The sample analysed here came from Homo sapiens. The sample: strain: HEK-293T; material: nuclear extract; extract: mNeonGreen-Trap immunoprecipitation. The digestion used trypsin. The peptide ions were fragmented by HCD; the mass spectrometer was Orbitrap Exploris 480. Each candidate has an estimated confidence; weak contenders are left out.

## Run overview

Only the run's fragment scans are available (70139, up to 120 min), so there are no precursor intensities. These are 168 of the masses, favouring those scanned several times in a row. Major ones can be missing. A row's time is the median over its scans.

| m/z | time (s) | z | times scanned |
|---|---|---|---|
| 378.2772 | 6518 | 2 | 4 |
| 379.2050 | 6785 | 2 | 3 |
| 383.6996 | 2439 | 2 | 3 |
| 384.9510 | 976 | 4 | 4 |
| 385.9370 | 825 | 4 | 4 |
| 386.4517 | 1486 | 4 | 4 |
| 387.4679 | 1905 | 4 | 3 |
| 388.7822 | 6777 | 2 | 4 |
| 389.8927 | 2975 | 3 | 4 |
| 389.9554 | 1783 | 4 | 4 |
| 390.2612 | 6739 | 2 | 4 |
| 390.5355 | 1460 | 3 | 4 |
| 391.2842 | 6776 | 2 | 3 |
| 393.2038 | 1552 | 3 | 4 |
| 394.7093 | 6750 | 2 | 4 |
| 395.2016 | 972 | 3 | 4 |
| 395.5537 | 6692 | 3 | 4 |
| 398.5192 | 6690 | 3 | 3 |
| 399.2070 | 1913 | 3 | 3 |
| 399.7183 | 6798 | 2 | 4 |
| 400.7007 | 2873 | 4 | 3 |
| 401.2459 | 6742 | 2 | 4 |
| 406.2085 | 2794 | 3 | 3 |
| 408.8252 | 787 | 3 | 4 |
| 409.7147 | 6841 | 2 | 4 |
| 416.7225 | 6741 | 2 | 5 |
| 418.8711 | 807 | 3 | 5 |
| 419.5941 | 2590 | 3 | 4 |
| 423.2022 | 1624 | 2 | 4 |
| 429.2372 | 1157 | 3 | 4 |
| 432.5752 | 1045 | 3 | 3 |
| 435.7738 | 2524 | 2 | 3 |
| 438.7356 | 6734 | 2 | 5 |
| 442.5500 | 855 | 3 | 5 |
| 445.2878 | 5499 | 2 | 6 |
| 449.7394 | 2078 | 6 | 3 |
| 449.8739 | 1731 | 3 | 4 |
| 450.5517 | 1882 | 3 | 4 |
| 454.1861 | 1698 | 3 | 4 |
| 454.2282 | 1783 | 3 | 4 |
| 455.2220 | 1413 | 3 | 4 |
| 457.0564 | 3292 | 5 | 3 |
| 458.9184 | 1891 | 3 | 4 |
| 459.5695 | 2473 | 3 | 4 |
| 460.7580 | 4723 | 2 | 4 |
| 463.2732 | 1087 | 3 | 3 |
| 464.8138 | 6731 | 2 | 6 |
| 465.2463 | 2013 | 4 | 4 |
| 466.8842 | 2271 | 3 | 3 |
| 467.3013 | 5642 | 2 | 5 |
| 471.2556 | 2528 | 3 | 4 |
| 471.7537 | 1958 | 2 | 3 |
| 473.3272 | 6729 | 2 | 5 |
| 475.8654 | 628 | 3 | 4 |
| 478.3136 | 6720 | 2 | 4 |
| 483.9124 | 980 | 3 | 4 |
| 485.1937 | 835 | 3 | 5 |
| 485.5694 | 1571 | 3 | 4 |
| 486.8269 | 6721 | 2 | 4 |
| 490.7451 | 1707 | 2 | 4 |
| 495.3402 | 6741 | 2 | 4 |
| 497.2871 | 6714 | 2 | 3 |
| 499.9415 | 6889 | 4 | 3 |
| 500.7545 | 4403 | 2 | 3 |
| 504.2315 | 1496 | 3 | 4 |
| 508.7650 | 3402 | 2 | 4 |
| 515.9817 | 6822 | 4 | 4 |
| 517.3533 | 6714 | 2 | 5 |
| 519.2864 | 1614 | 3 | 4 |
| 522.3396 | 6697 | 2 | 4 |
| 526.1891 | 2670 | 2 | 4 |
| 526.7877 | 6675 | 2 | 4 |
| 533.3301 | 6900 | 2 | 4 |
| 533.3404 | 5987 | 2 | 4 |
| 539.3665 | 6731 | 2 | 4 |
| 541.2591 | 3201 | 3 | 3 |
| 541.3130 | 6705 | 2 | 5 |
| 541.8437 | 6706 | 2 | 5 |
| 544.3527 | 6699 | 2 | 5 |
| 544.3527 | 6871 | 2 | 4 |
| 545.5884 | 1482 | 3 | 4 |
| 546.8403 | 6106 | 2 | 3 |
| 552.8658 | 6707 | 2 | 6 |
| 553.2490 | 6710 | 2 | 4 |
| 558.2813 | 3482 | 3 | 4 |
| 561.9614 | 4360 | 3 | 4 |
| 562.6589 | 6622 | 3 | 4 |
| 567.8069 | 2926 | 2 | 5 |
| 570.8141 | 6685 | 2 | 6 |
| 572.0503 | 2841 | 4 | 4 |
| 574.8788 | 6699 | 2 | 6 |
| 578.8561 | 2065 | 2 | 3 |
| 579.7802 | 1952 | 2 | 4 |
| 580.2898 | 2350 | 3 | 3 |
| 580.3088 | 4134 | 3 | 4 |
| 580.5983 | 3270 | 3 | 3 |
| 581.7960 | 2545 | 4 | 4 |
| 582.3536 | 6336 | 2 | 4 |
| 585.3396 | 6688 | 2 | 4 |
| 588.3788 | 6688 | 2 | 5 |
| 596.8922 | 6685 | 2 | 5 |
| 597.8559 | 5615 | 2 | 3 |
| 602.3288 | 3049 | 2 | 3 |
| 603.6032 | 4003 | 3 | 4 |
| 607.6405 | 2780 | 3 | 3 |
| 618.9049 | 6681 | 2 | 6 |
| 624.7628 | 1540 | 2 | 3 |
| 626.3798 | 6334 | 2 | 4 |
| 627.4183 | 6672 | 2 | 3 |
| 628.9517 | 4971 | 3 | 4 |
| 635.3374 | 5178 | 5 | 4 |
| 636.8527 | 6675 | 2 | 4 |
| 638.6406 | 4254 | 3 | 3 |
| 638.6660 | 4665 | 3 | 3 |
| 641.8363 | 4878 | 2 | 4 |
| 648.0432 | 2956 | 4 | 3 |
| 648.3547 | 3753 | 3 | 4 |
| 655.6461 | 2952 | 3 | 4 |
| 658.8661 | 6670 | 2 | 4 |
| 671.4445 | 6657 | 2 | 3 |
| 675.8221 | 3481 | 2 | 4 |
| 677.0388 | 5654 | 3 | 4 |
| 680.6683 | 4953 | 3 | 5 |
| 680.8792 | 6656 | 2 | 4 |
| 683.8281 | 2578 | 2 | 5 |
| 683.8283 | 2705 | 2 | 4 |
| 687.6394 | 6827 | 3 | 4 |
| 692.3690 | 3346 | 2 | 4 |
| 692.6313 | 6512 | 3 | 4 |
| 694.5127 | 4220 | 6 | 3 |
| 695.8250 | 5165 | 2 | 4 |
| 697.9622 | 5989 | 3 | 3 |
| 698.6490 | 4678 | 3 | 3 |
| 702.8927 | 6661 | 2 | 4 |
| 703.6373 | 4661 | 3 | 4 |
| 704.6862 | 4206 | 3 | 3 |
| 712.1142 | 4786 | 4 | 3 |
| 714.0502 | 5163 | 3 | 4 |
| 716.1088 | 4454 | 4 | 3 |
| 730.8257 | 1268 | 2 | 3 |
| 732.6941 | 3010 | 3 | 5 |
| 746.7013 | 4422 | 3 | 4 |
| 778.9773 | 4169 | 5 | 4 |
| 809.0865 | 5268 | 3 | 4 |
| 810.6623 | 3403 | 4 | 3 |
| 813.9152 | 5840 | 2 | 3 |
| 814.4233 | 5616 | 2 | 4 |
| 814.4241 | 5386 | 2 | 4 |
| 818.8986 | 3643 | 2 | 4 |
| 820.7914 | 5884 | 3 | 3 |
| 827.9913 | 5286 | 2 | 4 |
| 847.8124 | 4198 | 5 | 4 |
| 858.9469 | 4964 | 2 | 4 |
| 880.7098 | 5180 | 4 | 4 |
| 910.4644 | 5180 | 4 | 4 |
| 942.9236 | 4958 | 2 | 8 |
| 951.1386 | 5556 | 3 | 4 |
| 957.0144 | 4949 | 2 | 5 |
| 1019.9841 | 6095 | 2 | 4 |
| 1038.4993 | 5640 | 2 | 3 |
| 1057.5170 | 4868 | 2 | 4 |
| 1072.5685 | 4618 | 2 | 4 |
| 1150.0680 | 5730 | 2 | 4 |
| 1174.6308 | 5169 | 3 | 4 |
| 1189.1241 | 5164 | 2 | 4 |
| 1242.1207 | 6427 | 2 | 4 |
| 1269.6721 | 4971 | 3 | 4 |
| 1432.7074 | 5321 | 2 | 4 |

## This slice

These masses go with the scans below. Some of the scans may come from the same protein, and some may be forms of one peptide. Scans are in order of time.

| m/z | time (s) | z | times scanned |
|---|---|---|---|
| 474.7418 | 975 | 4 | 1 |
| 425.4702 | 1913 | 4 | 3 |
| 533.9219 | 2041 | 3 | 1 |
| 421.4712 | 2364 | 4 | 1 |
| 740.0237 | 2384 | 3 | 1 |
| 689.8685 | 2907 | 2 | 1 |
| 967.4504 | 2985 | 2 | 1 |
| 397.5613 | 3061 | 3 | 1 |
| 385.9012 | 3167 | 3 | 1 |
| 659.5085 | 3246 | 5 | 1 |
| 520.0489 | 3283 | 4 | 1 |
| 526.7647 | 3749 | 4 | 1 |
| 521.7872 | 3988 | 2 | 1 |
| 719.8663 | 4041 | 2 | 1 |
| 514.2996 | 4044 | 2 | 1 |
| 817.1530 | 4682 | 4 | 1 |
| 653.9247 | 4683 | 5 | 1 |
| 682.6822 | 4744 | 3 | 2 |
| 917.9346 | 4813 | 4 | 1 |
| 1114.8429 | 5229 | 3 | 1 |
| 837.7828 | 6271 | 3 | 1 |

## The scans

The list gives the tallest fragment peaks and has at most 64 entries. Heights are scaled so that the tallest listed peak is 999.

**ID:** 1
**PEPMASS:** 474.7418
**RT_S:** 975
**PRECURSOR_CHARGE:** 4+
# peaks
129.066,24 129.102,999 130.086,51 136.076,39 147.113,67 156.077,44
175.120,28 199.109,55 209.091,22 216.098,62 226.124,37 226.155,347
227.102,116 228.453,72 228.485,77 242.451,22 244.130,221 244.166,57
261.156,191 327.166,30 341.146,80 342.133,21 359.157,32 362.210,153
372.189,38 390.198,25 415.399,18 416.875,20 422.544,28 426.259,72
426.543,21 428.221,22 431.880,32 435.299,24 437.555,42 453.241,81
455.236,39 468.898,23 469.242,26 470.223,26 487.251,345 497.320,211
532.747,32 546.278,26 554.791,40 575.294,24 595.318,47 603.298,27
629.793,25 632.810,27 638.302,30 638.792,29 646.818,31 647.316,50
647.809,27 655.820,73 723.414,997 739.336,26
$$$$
Sequence: TNKEEHKLQDSVPENK (secure, 99%)
Source protein: Proliferation marker protein Ki-67 (MKI67, P46013)
Matched peaks: [(129.102, "y1-H2O"), (130.086, "y1-NH3"), (147.113, "y1"), (216.098, "b2"), (244.130, "y4²⁺"), (261.156, "y2"), (327.166, "b3-NH3"), (341.146, "internal PEN"), (372.189, "y3-H2O"), (390.198, "y3"), (469.242, "y4-H2O"), (470.223, "y4-NH3"), (487.251, "y4"), (546.278, "b9-NH3²⁺"), (554.791, "b9²⁺"), (603.298, "b10-H2O²⁺"), (646.818, "b11-H2O²⁺"), (655.820, "b11²⁺"), (739.336, "b6")]

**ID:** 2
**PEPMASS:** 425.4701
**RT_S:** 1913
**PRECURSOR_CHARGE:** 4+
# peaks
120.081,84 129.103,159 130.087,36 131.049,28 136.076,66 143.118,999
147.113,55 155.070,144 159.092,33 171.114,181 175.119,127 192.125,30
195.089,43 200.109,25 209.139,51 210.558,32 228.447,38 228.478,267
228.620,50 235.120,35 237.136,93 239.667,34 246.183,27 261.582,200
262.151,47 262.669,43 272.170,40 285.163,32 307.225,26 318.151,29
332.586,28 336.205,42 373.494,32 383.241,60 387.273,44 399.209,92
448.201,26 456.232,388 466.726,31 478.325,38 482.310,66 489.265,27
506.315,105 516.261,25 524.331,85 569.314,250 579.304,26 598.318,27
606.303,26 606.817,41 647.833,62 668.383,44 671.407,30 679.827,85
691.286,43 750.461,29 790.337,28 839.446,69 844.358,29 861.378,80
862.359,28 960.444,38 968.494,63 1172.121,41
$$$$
Sequence: GIAVM[+15.9949]DKEGNVLGHSR (secure, 99%)
Source protein: Sideroflexin-4 (SFXN4, Q6P4A7)
Matched peaks: [(143.118, "a2"), (171.114, "b2"), (175.119, "y1"), (195.089, "internal GH"), (200.109, "y3²⁺"), (228.620, "y4²⁺"), (262.151, "y2"), (285.163, "y5²⁺"), (318.151, "internal AVM[+15.9949]"), (399.209, "y3"), (456.232, "y4"), (569.314, "y5"), (606.303, "y11²⁺"), (647.833, "y12-CH4SO²⁺"), (668.383, "y6"), (679.827, "y12²⁺"), (839.446, "y8"), (968.494, "y9")]

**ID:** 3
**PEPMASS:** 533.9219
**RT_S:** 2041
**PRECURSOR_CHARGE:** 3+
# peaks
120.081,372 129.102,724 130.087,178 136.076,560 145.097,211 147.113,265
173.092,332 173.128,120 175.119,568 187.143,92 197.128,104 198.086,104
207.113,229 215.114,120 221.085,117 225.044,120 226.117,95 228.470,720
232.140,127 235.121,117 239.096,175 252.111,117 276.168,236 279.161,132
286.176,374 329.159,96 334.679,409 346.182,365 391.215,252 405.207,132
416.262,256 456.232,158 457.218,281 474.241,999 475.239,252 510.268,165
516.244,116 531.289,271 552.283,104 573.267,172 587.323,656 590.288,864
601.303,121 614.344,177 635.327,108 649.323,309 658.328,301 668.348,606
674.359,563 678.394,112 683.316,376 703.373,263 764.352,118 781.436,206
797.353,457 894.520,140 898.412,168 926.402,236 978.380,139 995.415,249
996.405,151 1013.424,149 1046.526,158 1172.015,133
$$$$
Sequence: SFRYENESLQNGR (secure, 99%)
Source protein: Proliferation marker protein Ki-67 (MKI67, P46013)
Matched peaks: [(120.081, "Imm-F"), (136.076, "Imm-Y"), (175.119, "y1"), (207.113, "a2"), (215.114, "y2-NH3"), (232.140, "y2"), (329.159, "y3-NH3"), (346.182, "y3"), (391.215, "b3"), (456.232, "y4-H2O"), (457.218, "y4-NH3"), (474.241, "y4"), (587.323, "y5"), (674.359, "y6"), (683.316, "b5"), (797.353, "b6"), (926.402, "b7"), (995.415, "b8-H2O"), (996.405, "b8-NH3"), (1013.424, "b8")]
Looks chimeric with: TALIHDGLAR (2+, m/z 533.80): b2 173.092, b3 286.176, y4 416.262, y5 531.289, y6 668.348, y7 781.436, y8 894.520

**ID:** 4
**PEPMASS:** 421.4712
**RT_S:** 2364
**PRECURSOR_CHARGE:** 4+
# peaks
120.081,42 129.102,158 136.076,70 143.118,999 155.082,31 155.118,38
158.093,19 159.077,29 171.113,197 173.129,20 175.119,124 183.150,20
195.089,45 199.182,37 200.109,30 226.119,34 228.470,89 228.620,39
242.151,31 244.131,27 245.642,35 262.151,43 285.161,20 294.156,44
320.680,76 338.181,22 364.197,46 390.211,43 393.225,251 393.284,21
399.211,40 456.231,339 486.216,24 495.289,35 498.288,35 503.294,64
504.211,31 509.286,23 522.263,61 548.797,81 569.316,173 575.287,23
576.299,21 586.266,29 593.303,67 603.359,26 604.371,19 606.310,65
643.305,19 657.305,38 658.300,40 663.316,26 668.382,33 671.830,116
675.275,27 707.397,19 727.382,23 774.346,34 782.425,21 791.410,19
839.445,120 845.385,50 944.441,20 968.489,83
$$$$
Against scan 2, this peptide measures about 16.00 Da lighter. Recurring here: that scan's y4, y4²⁺, y5, y5²⁺, y6, y8, y9 and y11²⁺. Moved by the same mass, divided by the ion's charge: that scan's y12²⁺ to 671.830.
Sequence: GIAVMDKEGNVLGHSR (secure, 99%)
Source protein: Sideroflexin-4 (SFXN4, Q6P4A7)
Matched peaks: [(143.118, "a2"), (158.093, "y1-NH3"), (171.113, "b2"), (175.119, "y1"), (200.109, "y3²⁺"), (228.620, "y4²⁺"), (242.151, "b3"), (244.131, "internal DK"), (262.151, "y2"), (285.161, "y5²⁺"), (399.211, "y3"), (456.231, "y4"), (504.211, "internal MDKE"), (548.797, "y10²⁺"), (569.316, "y5"), (606.310, "y11²⁺"), (663.316, "y12-NH3²⁺"), (668.382, "y6"), (671.830, "y12²⁺"), (782.425, "y7"), (839.445, "y8"), (968.489, "y9")]
Looks chimeric with: HGVVPLATYM[+15.9949]R (3+, m/z 420.56): b2 195.089, b3 294.156, b4 393.225, y4 586.266, b6 603.359, y5 657.305

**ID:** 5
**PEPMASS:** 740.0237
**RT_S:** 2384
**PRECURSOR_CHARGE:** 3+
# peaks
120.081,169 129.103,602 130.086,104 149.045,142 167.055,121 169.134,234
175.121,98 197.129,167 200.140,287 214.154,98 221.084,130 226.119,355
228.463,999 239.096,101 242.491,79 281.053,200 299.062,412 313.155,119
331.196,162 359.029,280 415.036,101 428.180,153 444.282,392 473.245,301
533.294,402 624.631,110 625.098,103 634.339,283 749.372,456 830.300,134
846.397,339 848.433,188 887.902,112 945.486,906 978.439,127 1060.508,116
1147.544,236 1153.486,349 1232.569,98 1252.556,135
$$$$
Sequence: TTKIPCDSPQSDPVDTPTSTK (secure, 99%)
Source protein: Proliferation marker protein Ki-67 (MKI67, P46013)
Matched peaks: [(129.103, "y1-H2O"), (130.086, "y1-NH3"), (169.134, "internal PV-CO"), (197.129, "internal PV"), (226.119, "internal PQ"), (331.196, "b3"), (444.282, "b4"), (473.245, "y9²⁺"), (533.294, "y5"), (634.339, "y6"), (749.372, "y7"), (846.397, "b8"), (848.433, "y8"), (887.902, "y17²⁺"), (945.486, "y9"), (1060.508, "y10"), (1147.544, "y11")]

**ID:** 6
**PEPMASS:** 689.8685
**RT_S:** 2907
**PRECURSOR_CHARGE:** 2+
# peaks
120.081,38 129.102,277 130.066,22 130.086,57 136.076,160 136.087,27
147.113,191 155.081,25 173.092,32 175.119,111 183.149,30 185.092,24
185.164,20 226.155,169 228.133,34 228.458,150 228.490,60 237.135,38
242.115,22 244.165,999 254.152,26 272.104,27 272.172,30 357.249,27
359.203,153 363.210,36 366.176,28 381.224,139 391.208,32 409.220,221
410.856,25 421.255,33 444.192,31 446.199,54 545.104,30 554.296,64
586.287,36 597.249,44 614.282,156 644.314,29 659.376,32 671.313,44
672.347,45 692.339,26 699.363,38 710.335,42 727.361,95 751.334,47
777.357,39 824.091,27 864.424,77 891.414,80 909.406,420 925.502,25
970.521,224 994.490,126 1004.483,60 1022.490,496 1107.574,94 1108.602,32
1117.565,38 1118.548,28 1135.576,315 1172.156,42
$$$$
Sequence: ATVHPDSSNLIPK (secure, 99%)
Source protein: Sideroflexin-4 (SFXN4, Q6P4A7)
Matched peaks: [(129.102, "y1-H2O"), (130.086, "y1-NH3"), (147.113, "y1"), (155.081, "b2-H2O"), (173.092, "b2"), (226.155, "y2-H2O"), (228.133, "internal NL"), (237.135, "internal VH"), (244.165, "y2"), (254.152, "b3-H2O"), (357.249, "y3"), (381.224, "a4"), (391.208, "b4-H2O"), (409.220, "b4"), (446.199, "b9-H2O²⁺"), (554.296, "y10²⁺"), (614.282, "internal PDSSNL"), (777.357, "b8-H2O"), (909.406, "b9"), (970.521, "y9"), (994.490, "a10"), (1004.483, "b10-H2O"), (1022.490, "b10"), (1107.574, "y10"), (1117.565, "b11-H2O"), (1118.548, "b11-NH3"), (1135.576, "b11")]

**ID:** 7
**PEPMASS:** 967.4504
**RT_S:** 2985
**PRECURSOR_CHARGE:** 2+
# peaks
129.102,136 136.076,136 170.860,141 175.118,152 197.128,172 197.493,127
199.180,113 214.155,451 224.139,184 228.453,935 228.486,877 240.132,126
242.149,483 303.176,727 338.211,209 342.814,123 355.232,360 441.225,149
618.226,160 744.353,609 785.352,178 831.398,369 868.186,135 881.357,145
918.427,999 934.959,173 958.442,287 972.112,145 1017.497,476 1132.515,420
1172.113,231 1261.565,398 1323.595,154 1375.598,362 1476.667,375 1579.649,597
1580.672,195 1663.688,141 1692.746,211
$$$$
Sequence: QLLCTNEDVSSPASADQR (secure, 99%)
Source protein: Sideroflexin-4 (SFXN4, Q6P4A7)
Matched peaks: [(175.118, "y1"), (214.155, "a2"), (224.139, "b2-H2O"), (242.149, "b2"), (303.176, "y2"), (338.211, "b3-NH3"), (355.232, "b3"), (441.225, "b4-NH3"), (744.353, "y7"), (785.352, "b7-NH3"), (831.398, "y8"), (918.427, "y9"), (958.442, "parent-H2O²⁺"), (1017.497, "y10"), (1132.515, "y11"), (1261.565, "y12"), (1375.598, "y13"), (1476.667, "y14"), (1579.649, "y15"), (1692.746, "y16")]

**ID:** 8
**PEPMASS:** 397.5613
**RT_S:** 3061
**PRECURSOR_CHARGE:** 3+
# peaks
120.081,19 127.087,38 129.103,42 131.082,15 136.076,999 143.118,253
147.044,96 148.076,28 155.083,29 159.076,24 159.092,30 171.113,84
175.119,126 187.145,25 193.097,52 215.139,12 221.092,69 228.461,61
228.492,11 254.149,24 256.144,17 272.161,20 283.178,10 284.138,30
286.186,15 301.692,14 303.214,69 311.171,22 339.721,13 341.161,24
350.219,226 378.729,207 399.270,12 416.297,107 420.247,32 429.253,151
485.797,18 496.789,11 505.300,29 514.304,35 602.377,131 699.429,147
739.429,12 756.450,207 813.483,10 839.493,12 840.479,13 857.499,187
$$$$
Sequence: YGLTGPWIKR (secure, 99%)
Source protein: Sideroflexin-4 (SFXN4, Q6P4A7)
Matched peaks: [(127.087, "internal GP-CO"), (131.082, "internal TG-CO"), (136.076, "Imm-Y"), (143.118, "internal GL-CO"), (155.083, "internal GP"), (159.076, "internal TG"), (159.092, "Imm-W"), (171.113, "internal GL"), (175.119, "y1"), (187.145, "internal LT-CO"), (193.097, "a2"), (215.139, "internal LT"), (221.092, "b2"), (254.149, "internal GLT-H2O"), (256.144, "internal PW-CO"), (272.161, "internal GLT"), (284.138, "internal PW"), (286.186, "y2-NH3"), (301.692, "y4²⁺"), (303.214, "y2"), (341.161, "internal GPW"), (350.219, "y5²⁺"), (378.729, "y6²⁺"), (399.270, "y3-NH3"), (416.297, "y3"), (420.247, "y7-H2O²⁺"), (429.253, "y7²⁺"), (485.797, "y8²⁺"), (505.300, "y9-H2O²⁺"), (514.304, "y9²⁺"), (602.377, "y4"), (699.429, "y5"), (739.429, "y6-NH3"), (756.450, "y6"), (839.493, "y7-H2O"), (840.479, "y7-NH3"), (857.499, "y7")]

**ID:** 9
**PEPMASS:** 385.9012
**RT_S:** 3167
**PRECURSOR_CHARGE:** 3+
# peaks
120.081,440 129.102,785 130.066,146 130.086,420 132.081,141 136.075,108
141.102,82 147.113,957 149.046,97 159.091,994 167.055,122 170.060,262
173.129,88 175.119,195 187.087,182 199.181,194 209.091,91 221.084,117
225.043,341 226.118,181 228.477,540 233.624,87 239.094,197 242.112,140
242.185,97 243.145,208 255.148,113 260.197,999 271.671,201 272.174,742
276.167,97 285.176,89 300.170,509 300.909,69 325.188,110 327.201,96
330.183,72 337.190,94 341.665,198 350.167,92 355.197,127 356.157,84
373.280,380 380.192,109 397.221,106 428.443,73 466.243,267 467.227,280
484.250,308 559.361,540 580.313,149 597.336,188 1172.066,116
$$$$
Sequence: KNPGSLWILK (secure, 99%)
Source protein: Sideroflexin-4 (SFXN4, Q6P4A7)
Matched peaks: [(129.102, "y1-H2O"), (130.086, "y1-NH3"), (147.113, "y1"), (159.091, "Imm-W"), (226.118, "b2-NH3"), (233.624, "b5-H2O²⁺"), (242.112, "internal PGS"), (242.185, "y2-H2O"), (243.145, "b2"), (260.197, "y2"), (271.671, "y4-NH3²⁺"), (272.174, "internal LW-CO"), (300.170, "internal LW"), (355.197, "internal PGSL"), (356.157, "internal NPGS"), (373.280, "y3"), (380.192, "b4-NH3"), (397.221, "b4"), (466.243, "b5-H2O"), (467.227, "b5-NH3"), (484.250, "b5"), (559.361, "y4"), (580.313, "b6-NH3"), (597.336, "b6")]

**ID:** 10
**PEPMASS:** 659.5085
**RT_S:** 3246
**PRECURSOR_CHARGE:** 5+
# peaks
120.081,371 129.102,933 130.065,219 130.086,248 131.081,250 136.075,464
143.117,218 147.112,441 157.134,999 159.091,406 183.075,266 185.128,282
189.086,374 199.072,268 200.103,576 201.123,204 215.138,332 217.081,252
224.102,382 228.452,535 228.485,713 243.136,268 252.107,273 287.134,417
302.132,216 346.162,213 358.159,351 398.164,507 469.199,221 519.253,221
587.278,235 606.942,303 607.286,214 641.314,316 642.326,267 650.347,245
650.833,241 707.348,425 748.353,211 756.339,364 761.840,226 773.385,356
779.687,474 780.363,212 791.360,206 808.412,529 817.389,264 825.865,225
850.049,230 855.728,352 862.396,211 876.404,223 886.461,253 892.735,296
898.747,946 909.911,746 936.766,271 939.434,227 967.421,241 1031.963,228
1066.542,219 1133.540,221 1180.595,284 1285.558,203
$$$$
Sequence: ESAQAIEDLAGFKDPAAGHTEESMTDDKTTK (probable, 90%)
Source protein: Proliferation marker protein Ki-67 (MKI67, P46013)
Matched peaks: [(120.081, "Imm-F"), (129.102, "y1-H2O"), (130.086, "y1-NH3"), (147.112, "y1"), (189.086, "a2"), (199.072, "b2-H2O"), (200.103, "internal AAG"), (217.081, "b2"), (287.134, "internal SAQ"), (358.159, "internal IED"), (398.164, "b4-H2O"), (469.199, "b5-H2O"), (606.942, "y17³⁺"), (707.348, "y6"), (761.840, "y13²⁺"), (779.687, "y22³⁺"), (808.412, "y7"), (817.389, "y23³⁺"), (825.865, "y15²⁺"), (855.728, "y24³⁺"), (898.747, "y25³⁺"), (909.911, "y17²⁺"), (939.434, "y8"), (967.421, "y18²⁺"), (1133.540, "y21²⁺"), (1285.558, "b25-NH3²⁺")]

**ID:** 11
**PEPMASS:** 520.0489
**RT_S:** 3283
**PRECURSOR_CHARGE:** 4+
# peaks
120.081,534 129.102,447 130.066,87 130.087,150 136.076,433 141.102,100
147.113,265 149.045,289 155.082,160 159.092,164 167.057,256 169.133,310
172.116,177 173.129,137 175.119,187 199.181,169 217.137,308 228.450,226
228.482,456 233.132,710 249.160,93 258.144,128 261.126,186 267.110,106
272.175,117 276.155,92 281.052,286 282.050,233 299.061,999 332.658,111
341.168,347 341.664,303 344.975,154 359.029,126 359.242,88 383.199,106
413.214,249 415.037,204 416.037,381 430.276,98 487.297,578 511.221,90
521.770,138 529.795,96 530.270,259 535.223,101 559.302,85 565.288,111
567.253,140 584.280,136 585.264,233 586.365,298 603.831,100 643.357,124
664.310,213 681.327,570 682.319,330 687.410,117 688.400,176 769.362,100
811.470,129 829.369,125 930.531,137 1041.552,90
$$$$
Sequence: LKEHIIGQESAIATVGAAIR (probable, 90%)
Source protein: Mitochondrial disaggregase (CLPB, Q9H078)
Matched peaks: [(175.119, "y1"), (359.242, "y3"), (430.276, "y4"), (487.297, "y5"), (559.302, "b10-H2O²⁺"), (586.365, "y6"), (603.831, "b11²⁺"), (687.410, "y7")]

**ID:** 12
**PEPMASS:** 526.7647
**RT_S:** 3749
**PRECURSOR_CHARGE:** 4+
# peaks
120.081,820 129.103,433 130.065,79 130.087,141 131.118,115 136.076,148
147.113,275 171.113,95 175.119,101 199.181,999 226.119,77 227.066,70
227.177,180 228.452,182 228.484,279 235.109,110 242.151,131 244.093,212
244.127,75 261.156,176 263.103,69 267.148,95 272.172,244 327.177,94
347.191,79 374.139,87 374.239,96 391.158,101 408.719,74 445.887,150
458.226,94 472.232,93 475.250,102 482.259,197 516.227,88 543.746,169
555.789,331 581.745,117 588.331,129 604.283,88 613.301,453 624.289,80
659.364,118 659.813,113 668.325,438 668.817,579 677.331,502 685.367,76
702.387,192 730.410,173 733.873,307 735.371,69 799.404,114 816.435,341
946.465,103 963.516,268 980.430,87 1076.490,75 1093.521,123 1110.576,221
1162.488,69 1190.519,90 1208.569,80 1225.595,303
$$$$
Sequence: STDHPKYSDMIVAAIQAEK (probable, 90%)
Source protein: Histone H1.0 (H1-0, P07305)
Matched peaks: [(129.103, "y1-H2O"), (130.087, "y1-NH3"), (136.076, "Imm-Y"), (147.113, "y1"), (347.191, "y3"), (458.226, "y4-NH3"), (475.250, "y4"), (516.227, "b9²⁺"), (581.745, "b10²⁺"), (588.331, "y5"), (659.364, "y6"), (730.410, "y7"), (1162.488, "b10")]
Looks chimeric with: LLQDFFNGRDLNK (3+, m/z 527.28): b2 227.177, y2 261.156, y3 374.239, y6 702.387, y7 816.435, y10 1225.595

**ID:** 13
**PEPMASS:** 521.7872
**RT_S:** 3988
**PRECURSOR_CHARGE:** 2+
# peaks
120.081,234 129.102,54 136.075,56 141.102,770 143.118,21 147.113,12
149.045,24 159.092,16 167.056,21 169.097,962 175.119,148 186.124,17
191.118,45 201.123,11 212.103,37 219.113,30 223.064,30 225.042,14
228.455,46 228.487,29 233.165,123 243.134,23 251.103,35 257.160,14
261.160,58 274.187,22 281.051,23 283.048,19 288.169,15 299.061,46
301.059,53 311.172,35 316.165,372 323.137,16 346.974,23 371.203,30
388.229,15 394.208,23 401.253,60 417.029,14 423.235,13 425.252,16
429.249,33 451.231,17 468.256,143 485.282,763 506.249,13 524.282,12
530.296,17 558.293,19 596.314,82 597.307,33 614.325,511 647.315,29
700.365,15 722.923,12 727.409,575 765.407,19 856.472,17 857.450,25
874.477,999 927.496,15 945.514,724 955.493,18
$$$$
Sequence: PAFIEPNVR (secure, 99%)
Source protein: Sideroflexin-4 (SFXN4, Q6P4A7)
Matched peaks: [(120.081, "Imm-F"), (141.102, "a2"), (169.097, "b2"), (175.119, "y1"), (191.118, "internal AF-CO"), (212.103, "internal PN"), (219.113, "internal AF"), (233.165, "internal FI-CO"), (243.134, "internal IE"), (257.160, "y2-NH3"), (261.160, "internal FI"), (274.187, "y2"), (288.169, "a3"), (311.172, "internal PNV"), (316.165, "b3"), (371.203, "y3-NH3"), (388.229, "y3"), (401.253, "a4"), (429.249, "b4"), (468.256, "y4-NH3"), (485.282, "y4"), (530.296, "a5"), (558.293, "b5"), (596.314, "y5-H2O"), (614.325, "y5"), (727.409, "y6"), (856.472, "y7-H2O"), (857.450, "y7-NH3"), (874.477, "y7"), (927.496, "y8-H2O"), (945.514, "y8")]

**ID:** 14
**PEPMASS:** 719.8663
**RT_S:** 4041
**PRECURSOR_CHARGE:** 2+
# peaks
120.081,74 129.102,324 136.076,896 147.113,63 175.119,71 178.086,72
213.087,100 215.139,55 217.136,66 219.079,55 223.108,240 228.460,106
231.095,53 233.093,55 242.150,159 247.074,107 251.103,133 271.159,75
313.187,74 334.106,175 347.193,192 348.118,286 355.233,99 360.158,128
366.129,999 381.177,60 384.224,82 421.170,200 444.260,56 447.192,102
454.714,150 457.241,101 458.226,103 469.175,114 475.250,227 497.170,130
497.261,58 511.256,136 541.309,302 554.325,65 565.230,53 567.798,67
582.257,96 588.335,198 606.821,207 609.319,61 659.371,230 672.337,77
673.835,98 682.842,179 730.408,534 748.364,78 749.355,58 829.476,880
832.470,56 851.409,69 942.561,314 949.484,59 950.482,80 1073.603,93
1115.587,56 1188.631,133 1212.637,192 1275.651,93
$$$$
Against scan 12, the neutral mass is about 665.31 Da lighter. Shared peaks include scan 12's y1, y3, y4, y5, y6 and y7. Shifted by that mass: that scan's b10 to 497.170 (b4 here).
Sequence: YSDMIVAAIQAEK (secure, 99%)
Source protein: Histone H1.0 (H1-0, P07305)
Matched peaks: [(129.102, "y1-H2O"), (136.076, "Imm-Y"), (147.113, "y1"), (219.079, "internal DM-CO"), (223.108, "a2"), (233.093, "b2-H2O"), (242.150, "internal IQ"), (247.074, "internal DM"), (251.103, "b2"), (313.187, "internal AIQ"), (334.106, "internal SDM"), (347.193, "y3"), (348.118, "b3-H2O"), (355.233, "internal IVAA"), (360.158, "internal DMI"), (366.129, "b3"), (384.224, "internal AAIQ"), (447.192, "internal SDMI"), (457.241, "y4-H2O"), (458.226, "y4-NH3"), (469.175, "a4"), (475.250, "y4"), (497.170, "b4"), (588.335, "y5"), (659.371, "y6"), (730.408, "y7"), (829.476, "y8"), (942.561, "y9"), (1073.603, "y10"), (1188.631, "y11"), (1275.651, "y12")]

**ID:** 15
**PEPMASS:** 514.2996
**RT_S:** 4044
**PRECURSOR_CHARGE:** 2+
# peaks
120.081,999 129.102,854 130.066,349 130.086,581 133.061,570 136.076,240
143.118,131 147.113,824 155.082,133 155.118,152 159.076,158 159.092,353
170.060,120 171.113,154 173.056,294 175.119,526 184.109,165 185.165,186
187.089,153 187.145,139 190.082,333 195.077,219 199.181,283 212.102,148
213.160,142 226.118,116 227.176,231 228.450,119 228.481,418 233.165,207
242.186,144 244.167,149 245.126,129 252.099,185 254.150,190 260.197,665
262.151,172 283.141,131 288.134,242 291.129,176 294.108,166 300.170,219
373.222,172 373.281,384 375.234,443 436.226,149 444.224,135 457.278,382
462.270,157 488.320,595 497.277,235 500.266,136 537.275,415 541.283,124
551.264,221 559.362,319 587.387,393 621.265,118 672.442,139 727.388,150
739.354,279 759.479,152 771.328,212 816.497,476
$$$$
Relative to scan 9, the neutral mass is about 128.10 Da lighter. Recurring here: scan 9's y1, y2, y3 and y4.
Sequence: NPGSLWILK (secure, 99%)
Source protein: Sideroflexin-4 (SFXN4, Q6P4A7)
Matched peaks: [(129.102, "y1-H2O"), (130.086, "y1-NH3"), (147.113, "y1"), (159.092, "Imm-W"), (184.109, "a2"), (195.077, "b2-NH3"), (212.102, "b2"), (242.186, "y2-H2O"), (252.099, "b3-NH3"), (260.197, "y2"), (373.281, "y3"), (444.224, "internal GSLW"), (457.278, "y8²⁺"), (559.362, "y4"), (672.442, "y5"), (759.479, "y6"), (816.497, "y7")]

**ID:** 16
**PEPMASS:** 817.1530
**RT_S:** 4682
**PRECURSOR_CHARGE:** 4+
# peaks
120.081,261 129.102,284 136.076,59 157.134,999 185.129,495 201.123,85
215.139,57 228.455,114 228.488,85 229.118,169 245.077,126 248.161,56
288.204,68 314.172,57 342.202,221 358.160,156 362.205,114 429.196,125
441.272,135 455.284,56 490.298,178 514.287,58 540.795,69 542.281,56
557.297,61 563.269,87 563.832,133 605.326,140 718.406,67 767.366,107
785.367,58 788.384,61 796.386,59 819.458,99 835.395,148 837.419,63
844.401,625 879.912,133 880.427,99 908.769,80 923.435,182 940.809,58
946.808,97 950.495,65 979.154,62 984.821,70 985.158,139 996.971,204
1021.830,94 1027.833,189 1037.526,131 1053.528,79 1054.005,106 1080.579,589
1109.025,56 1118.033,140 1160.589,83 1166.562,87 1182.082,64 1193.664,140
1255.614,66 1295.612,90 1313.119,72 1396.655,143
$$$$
Sequence: ALEDLVDFKELFSAPGHTEESMTIDKNTK (secure, 99%)
Source protein: Proliferation marker protein Ki-67 (MKI67, P46013)
Matched peaks: [(120.081, "Imm-F"), (129.102, "y1-H2O"), (157.134, "a2"), (185.129, "b2"), (201.123, "internal DL-CO"), (215.139, "internal TI"), (229.118, "internal DL"), (245.077, "internal ED"), (248.161, "y2"), (314.172, "b3"), (358.160, "internal LED"), (362.205, "y3"), (429.196, "b4"), (490.298, "y4"), (514.287, "a5"), (542.281, "b5"), (563.269, "y15³⁺"), (605.326, "y5"), (718.406, "y6"), (767.366, "y13²⁺"), (788.384, "y21³⁺"), (819.458, "y7"), (835.395, "y15-H2O²⁺"), (837.419, "y22³⁺"), (844.401, "y15²⁺"), (879.912, "y16²⁺"), (908.769, "y24³⁺"), (923.435, "y17²⁺"), (950.495, "y8"), (984.821, "y26³⁺"), (985.158, "y26³⁺ isotope"), (996.971, "y18²⁺"), (1027.833, "y27³⁺"), (1037.526, "y9"), (1053.528, "y19²⁺"), (1109.025, "y20-H2O²⁺"), (1118.033, "y20²⁺"), (1160.589, "b10"), (1166.562, "y10"), (1182.082, "y21²⁺"), (1255.614, "y22²⁺"), (1295.612, "y11"), (1313.119, "y23²⁺"), (1396.655, "y12")]

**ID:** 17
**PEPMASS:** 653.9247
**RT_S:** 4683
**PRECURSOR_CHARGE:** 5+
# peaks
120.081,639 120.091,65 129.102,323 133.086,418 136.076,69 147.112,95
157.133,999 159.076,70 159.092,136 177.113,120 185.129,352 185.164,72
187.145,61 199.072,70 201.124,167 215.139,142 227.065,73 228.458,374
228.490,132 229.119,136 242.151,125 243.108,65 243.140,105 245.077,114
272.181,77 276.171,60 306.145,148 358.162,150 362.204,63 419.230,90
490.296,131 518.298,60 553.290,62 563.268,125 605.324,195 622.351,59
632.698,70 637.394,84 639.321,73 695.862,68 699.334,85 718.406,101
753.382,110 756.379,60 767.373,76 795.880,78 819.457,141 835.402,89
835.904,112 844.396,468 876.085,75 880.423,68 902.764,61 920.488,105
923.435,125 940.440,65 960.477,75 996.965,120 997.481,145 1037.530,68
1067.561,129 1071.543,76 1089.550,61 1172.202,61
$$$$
The same neutral mass as scan 16, in a different charge state and at about the same time. Shared peaks include that scan's y6, y7, y9, y13²⁺, y15²⁺, y15³⁺, y17²⁺ and y18²⁺.
Sequence: ALEDLVDFKELFSAPGHTEESMTIDKNTK (secure, 99%)
Source protein: Proliferation marker protein Ki-67 (MKI67, P46013)
Matched peaks: [(120.081, "Imm-F"), (129.102, "y1-H2O"), (147.112, "y1"), (157.133, "a2"), (159.076, "internal SA"), (185.129, "b2"), (187.145, "internal TI-CO"), (201.124, "internal DL-CO"), (215.139, "internal TI"), (227.065, "internal ED-H2O"), (229.119, "internal DL"), (245.077, "internal ED"), (276.171, "internal FK"), (306.145, "internal FSA"), (358.162, "internal LED"), (362.204, "y3"), (419.230, "internal LFSA"), (490.296, "y4"), (518.298, "internal FKEL"), (563.268, "y15³⁺"), (605.324, "y5"), (718.406, "y6"), (756.379, "b7"), (767.373, "y13²⁺"), (795.880, "y14²⁺"), (819.457, "y7"), (835.402, "y15-H2O²⁺"), (835.904, "y15-NH3²⁺"), (844.396, "y15²⁺"), (923.435, "y17²⁺"), (996.965, "y18²⁺"), (1037.530, "y9")]

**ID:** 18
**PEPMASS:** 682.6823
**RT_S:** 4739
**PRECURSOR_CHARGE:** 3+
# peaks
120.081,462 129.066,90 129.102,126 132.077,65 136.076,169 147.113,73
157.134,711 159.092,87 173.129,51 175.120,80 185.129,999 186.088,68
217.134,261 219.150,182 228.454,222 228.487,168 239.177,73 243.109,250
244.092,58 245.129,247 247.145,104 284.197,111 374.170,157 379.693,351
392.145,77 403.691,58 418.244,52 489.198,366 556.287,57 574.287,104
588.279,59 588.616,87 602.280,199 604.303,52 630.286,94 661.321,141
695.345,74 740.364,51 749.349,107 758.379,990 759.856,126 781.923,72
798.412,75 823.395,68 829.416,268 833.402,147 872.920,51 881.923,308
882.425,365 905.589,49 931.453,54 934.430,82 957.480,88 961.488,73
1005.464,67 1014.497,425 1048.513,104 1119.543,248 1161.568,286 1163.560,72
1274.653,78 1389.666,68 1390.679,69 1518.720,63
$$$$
Sequence: ALVPFEDLFGQAPGGERDK (secure, 99%)
Source protein: Evolutionarily conserved signaling intermediate in Toll pathway, mitochondrial (ECSIT, Q9BQ95)
Matched peaks: [(120.081, "Imm-F"), (129.102, "y1-H2O"), (147.113, "y1"), (157.134, "a2"), (185.129, "b2"), (186.088, "internal GQ"), (217.134, "internal PF-CO"), (244.092, "internal GGE"), (245.129, "internal PF"), (284.197, "b3"), (374.170, "internal PFE"), (379.693, "y7²⁺"), (392.145, "internal FED"), (418.244, "y3"), (489.198, "internal PFED"), (602.280, "internal PFEDL"), (604.303, "y5"), (661.321, "y6"), (695.345, "y13²⁺"), (740.364, "y7-H2O"), (749.349, "internal PFEDLF"), (758.379, "y7"), (759.856, "y14²⁺"), (829.416, "y8"), (833.402, "y15²⁺"), (872.920, "y16-H2O²⁺"), (881.923, "y16²⁺"), (882.425, "y16²⁺ isotope"), (931.453, "y17²⁺"), (957.480, "y9"), (1014.497, "y10"), (1161.568, "y11"), (1274.653, "y12"), (1389.666, "y13"), (1390.679, "y13 isotope"), (1518.720, "y14")]

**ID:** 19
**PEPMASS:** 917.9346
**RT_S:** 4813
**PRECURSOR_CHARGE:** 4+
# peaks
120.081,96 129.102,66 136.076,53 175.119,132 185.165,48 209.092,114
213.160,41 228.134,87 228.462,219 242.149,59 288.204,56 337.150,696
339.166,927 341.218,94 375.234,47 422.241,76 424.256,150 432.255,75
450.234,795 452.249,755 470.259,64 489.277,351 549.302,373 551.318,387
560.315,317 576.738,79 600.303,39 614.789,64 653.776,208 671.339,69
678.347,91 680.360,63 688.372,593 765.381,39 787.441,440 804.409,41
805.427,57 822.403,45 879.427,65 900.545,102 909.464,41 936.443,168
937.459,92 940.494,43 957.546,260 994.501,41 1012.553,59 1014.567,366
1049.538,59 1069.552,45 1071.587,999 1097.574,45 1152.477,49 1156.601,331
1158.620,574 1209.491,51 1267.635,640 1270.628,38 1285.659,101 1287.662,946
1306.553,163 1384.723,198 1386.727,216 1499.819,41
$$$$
Sequence: TPKEEAQSLEDLAGFKELFQTPGPSEESMTDEK (uncertain, 60%)
Source protein: Proliferation marker protein Ki-67 (MKI67, P46013), if the peptide is right
Matched peaks: [(120.081, "Imm-F"), (129.102, "y1-H2O"), (576.738, "y10²⁺"), (614.789, "b11²⁺"), (653.776, "y12²⁺"), (671.339, "b12²⁺"), (937.459, "b17²⁺"), (1152.477, "y10"), (1209.491, "y11"), (1306.553, "y12")]

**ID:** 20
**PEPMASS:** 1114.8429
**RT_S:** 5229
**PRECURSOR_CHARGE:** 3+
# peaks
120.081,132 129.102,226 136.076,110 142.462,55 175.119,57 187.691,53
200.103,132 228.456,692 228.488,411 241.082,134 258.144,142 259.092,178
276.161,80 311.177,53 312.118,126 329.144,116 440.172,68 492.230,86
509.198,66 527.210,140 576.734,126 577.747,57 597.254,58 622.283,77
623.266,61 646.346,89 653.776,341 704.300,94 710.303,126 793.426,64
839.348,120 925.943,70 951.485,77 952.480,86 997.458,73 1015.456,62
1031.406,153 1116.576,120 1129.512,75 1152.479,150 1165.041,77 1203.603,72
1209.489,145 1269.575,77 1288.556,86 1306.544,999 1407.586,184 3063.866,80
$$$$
Sequence: EEAQSLEDLAGFKELFQTPGPSEESMTDEK (probable, 90%)
Source protein: Proliferation marker protein Ki-67 (MKI67, P46013)
Matched peaks: [(120.081, "Imm-F"), (129.102, "y1-H2O"), (200.103, "internal AQ"), (241.082, "b2-H2O"), (258.144, "y2-H2O"), (259.092, "b2"), (276.161, "y2"), (312.118, "b3-H2O"), (329.144, "internal EAQ"), (440.172, "b4-H2O"), (492.230, "y4"), (527.210, "b5-H2O"), (576.734, "y10²⁺"), (597.254, "internal PGPSEE"), (623.266, "y5"), (653.776, "y12²⁺"), (704.300, "y13²⁺"), (710.303, "y6"), (839.348, "y7"), (997.458, "b9-H2O"), (1015.456, "b9"), (1152.479, "y10"), (1209.489, "y11"), (1269.575, "y23-H2O²⁺"), (1306.544, "y12"), (1407.586, "y13")]

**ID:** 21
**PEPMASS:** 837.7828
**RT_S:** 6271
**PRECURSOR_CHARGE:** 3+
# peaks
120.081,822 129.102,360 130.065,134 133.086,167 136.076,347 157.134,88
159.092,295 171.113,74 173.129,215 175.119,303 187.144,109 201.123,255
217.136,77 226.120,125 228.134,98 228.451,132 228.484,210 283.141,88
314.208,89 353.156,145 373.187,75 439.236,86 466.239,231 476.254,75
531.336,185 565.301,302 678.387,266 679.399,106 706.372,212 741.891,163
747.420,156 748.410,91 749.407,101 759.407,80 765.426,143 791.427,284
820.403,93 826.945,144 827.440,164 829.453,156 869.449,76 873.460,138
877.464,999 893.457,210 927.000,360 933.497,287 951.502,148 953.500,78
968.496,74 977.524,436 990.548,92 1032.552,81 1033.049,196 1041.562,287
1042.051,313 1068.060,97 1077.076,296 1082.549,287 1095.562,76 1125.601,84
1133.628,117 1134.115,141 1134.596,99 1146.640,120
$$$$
Sequence: SLLM[+15.9949]AGAVASSTFLGVIPQFVQMK (probable, 90%)
Source protein: Sideroflexin-4 (SFXN4, Q6P4A7)
Matched peaks: [(120.081, "Imm-F"), (129.102, "y1-H2O"), (173.129, "a2"), (201.123, "b2"), (228.134, "internal GAV"), (314.208, "b3"), (373.187, "internal PQF"), (439.236, "y7²⁺"), (759.407, "b8"), (877.464, "y7"), (990.548, "y8"), (1041.562, "b12-CH4SO"), (1146.640, "y10")]

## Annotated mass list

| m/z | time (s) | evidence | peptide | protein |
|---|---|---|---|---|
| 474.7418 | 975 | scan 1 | TNKEEHKLQDSVPENK | MKI67 |
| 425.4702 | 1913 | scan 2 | GIAVM[+15.9949]DKEGNVLGHSR | SFXN4 |
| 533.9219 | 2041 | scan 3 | SFRYENESLQNGR | MKI67 |
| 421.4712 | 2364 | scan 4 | GIAVMDKEGNVLGHSR | SFXN4 |
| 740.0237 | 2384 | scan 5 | TTKIPCDSPQSDPVDTPTSTK | MKI67 |
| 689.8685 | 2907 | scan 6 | ATVHPDSSNLIPK | SFXN4 |
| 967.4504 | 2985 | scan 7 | QLLCTNEDVSSPASADQR | SFXN4 |
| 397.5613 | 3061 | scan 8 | YGLTGPWIKR | SFXN4 |
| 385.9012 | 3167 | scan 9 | KNPGSLWILK | SFXN4 |
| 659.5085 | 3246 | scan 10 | ESAQAIEDLAGFKDPAAGHTEESMTDDKTTK | MKI67 |
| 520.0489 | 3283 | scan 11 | LKEHIIGQESAIATVGAAIR | CLPB |
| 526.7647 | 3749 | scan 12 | STDHPKYSDMIVAAIQAEK | H1-0 |
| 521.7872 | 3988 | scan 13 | PAFIEPNVR | SFXN4 |
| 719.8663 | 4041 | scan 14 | YSDMIVAAIQAEK | H1-0 |
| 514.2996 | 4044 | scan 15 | NPGSLWILK | SFXN4 |
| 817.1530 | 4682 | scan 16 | ALEDLVDFKELFSAPGHTEESMTIDKNTK | MKI67 |
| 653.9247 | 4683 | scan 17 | ALEDLVDFKELFSAPGHTEESMTIDKNTK | MKI67 |
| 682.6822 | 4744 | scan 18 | ALVPFEDLFGQAPGGERDK | ECSIT |
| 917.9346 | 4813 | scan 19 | TPKEEAQSLEDLAGFKELFQTPGPSEESMTDEK (uncertain) | MKI67, if the peptide is right |
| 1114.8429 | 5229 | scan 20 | EEAQSLEDLAGFKELFQTPGPSEESMTDEK | MKI67 |
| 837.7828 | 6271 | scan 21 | SLLM[+15.9949]AGAVASSTFLGVIPQFVQMK | SFXN4 |

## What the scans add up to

- Scans 1, 3, 5, 10, 16, 17 and 20: 6 peptides of Proliferation marker protein Ki-67 (MKI67, P46013). These scans cover residues 94-106, 1094-1123, 1246-1266, 2555-2583, 2792-2822 and 3072-3087 of its 3256 residues. Scan 19 may belong here too.
- Scans 2, 4, 6, 7, 8, 9, 13, 15 and 21: 8 peptides of Sideroflexin-4 (SFXN4, Q6P4A7). These scans cover residues 22-30, 67-84, 94-106, 165-198, 224-239 and 279-288 of its 337 residues.
- Scans 12 and 14: 2 peptides of Histone H1.0 (H1-0, P07305). These scans cover residues 22-40 of its 194 residues.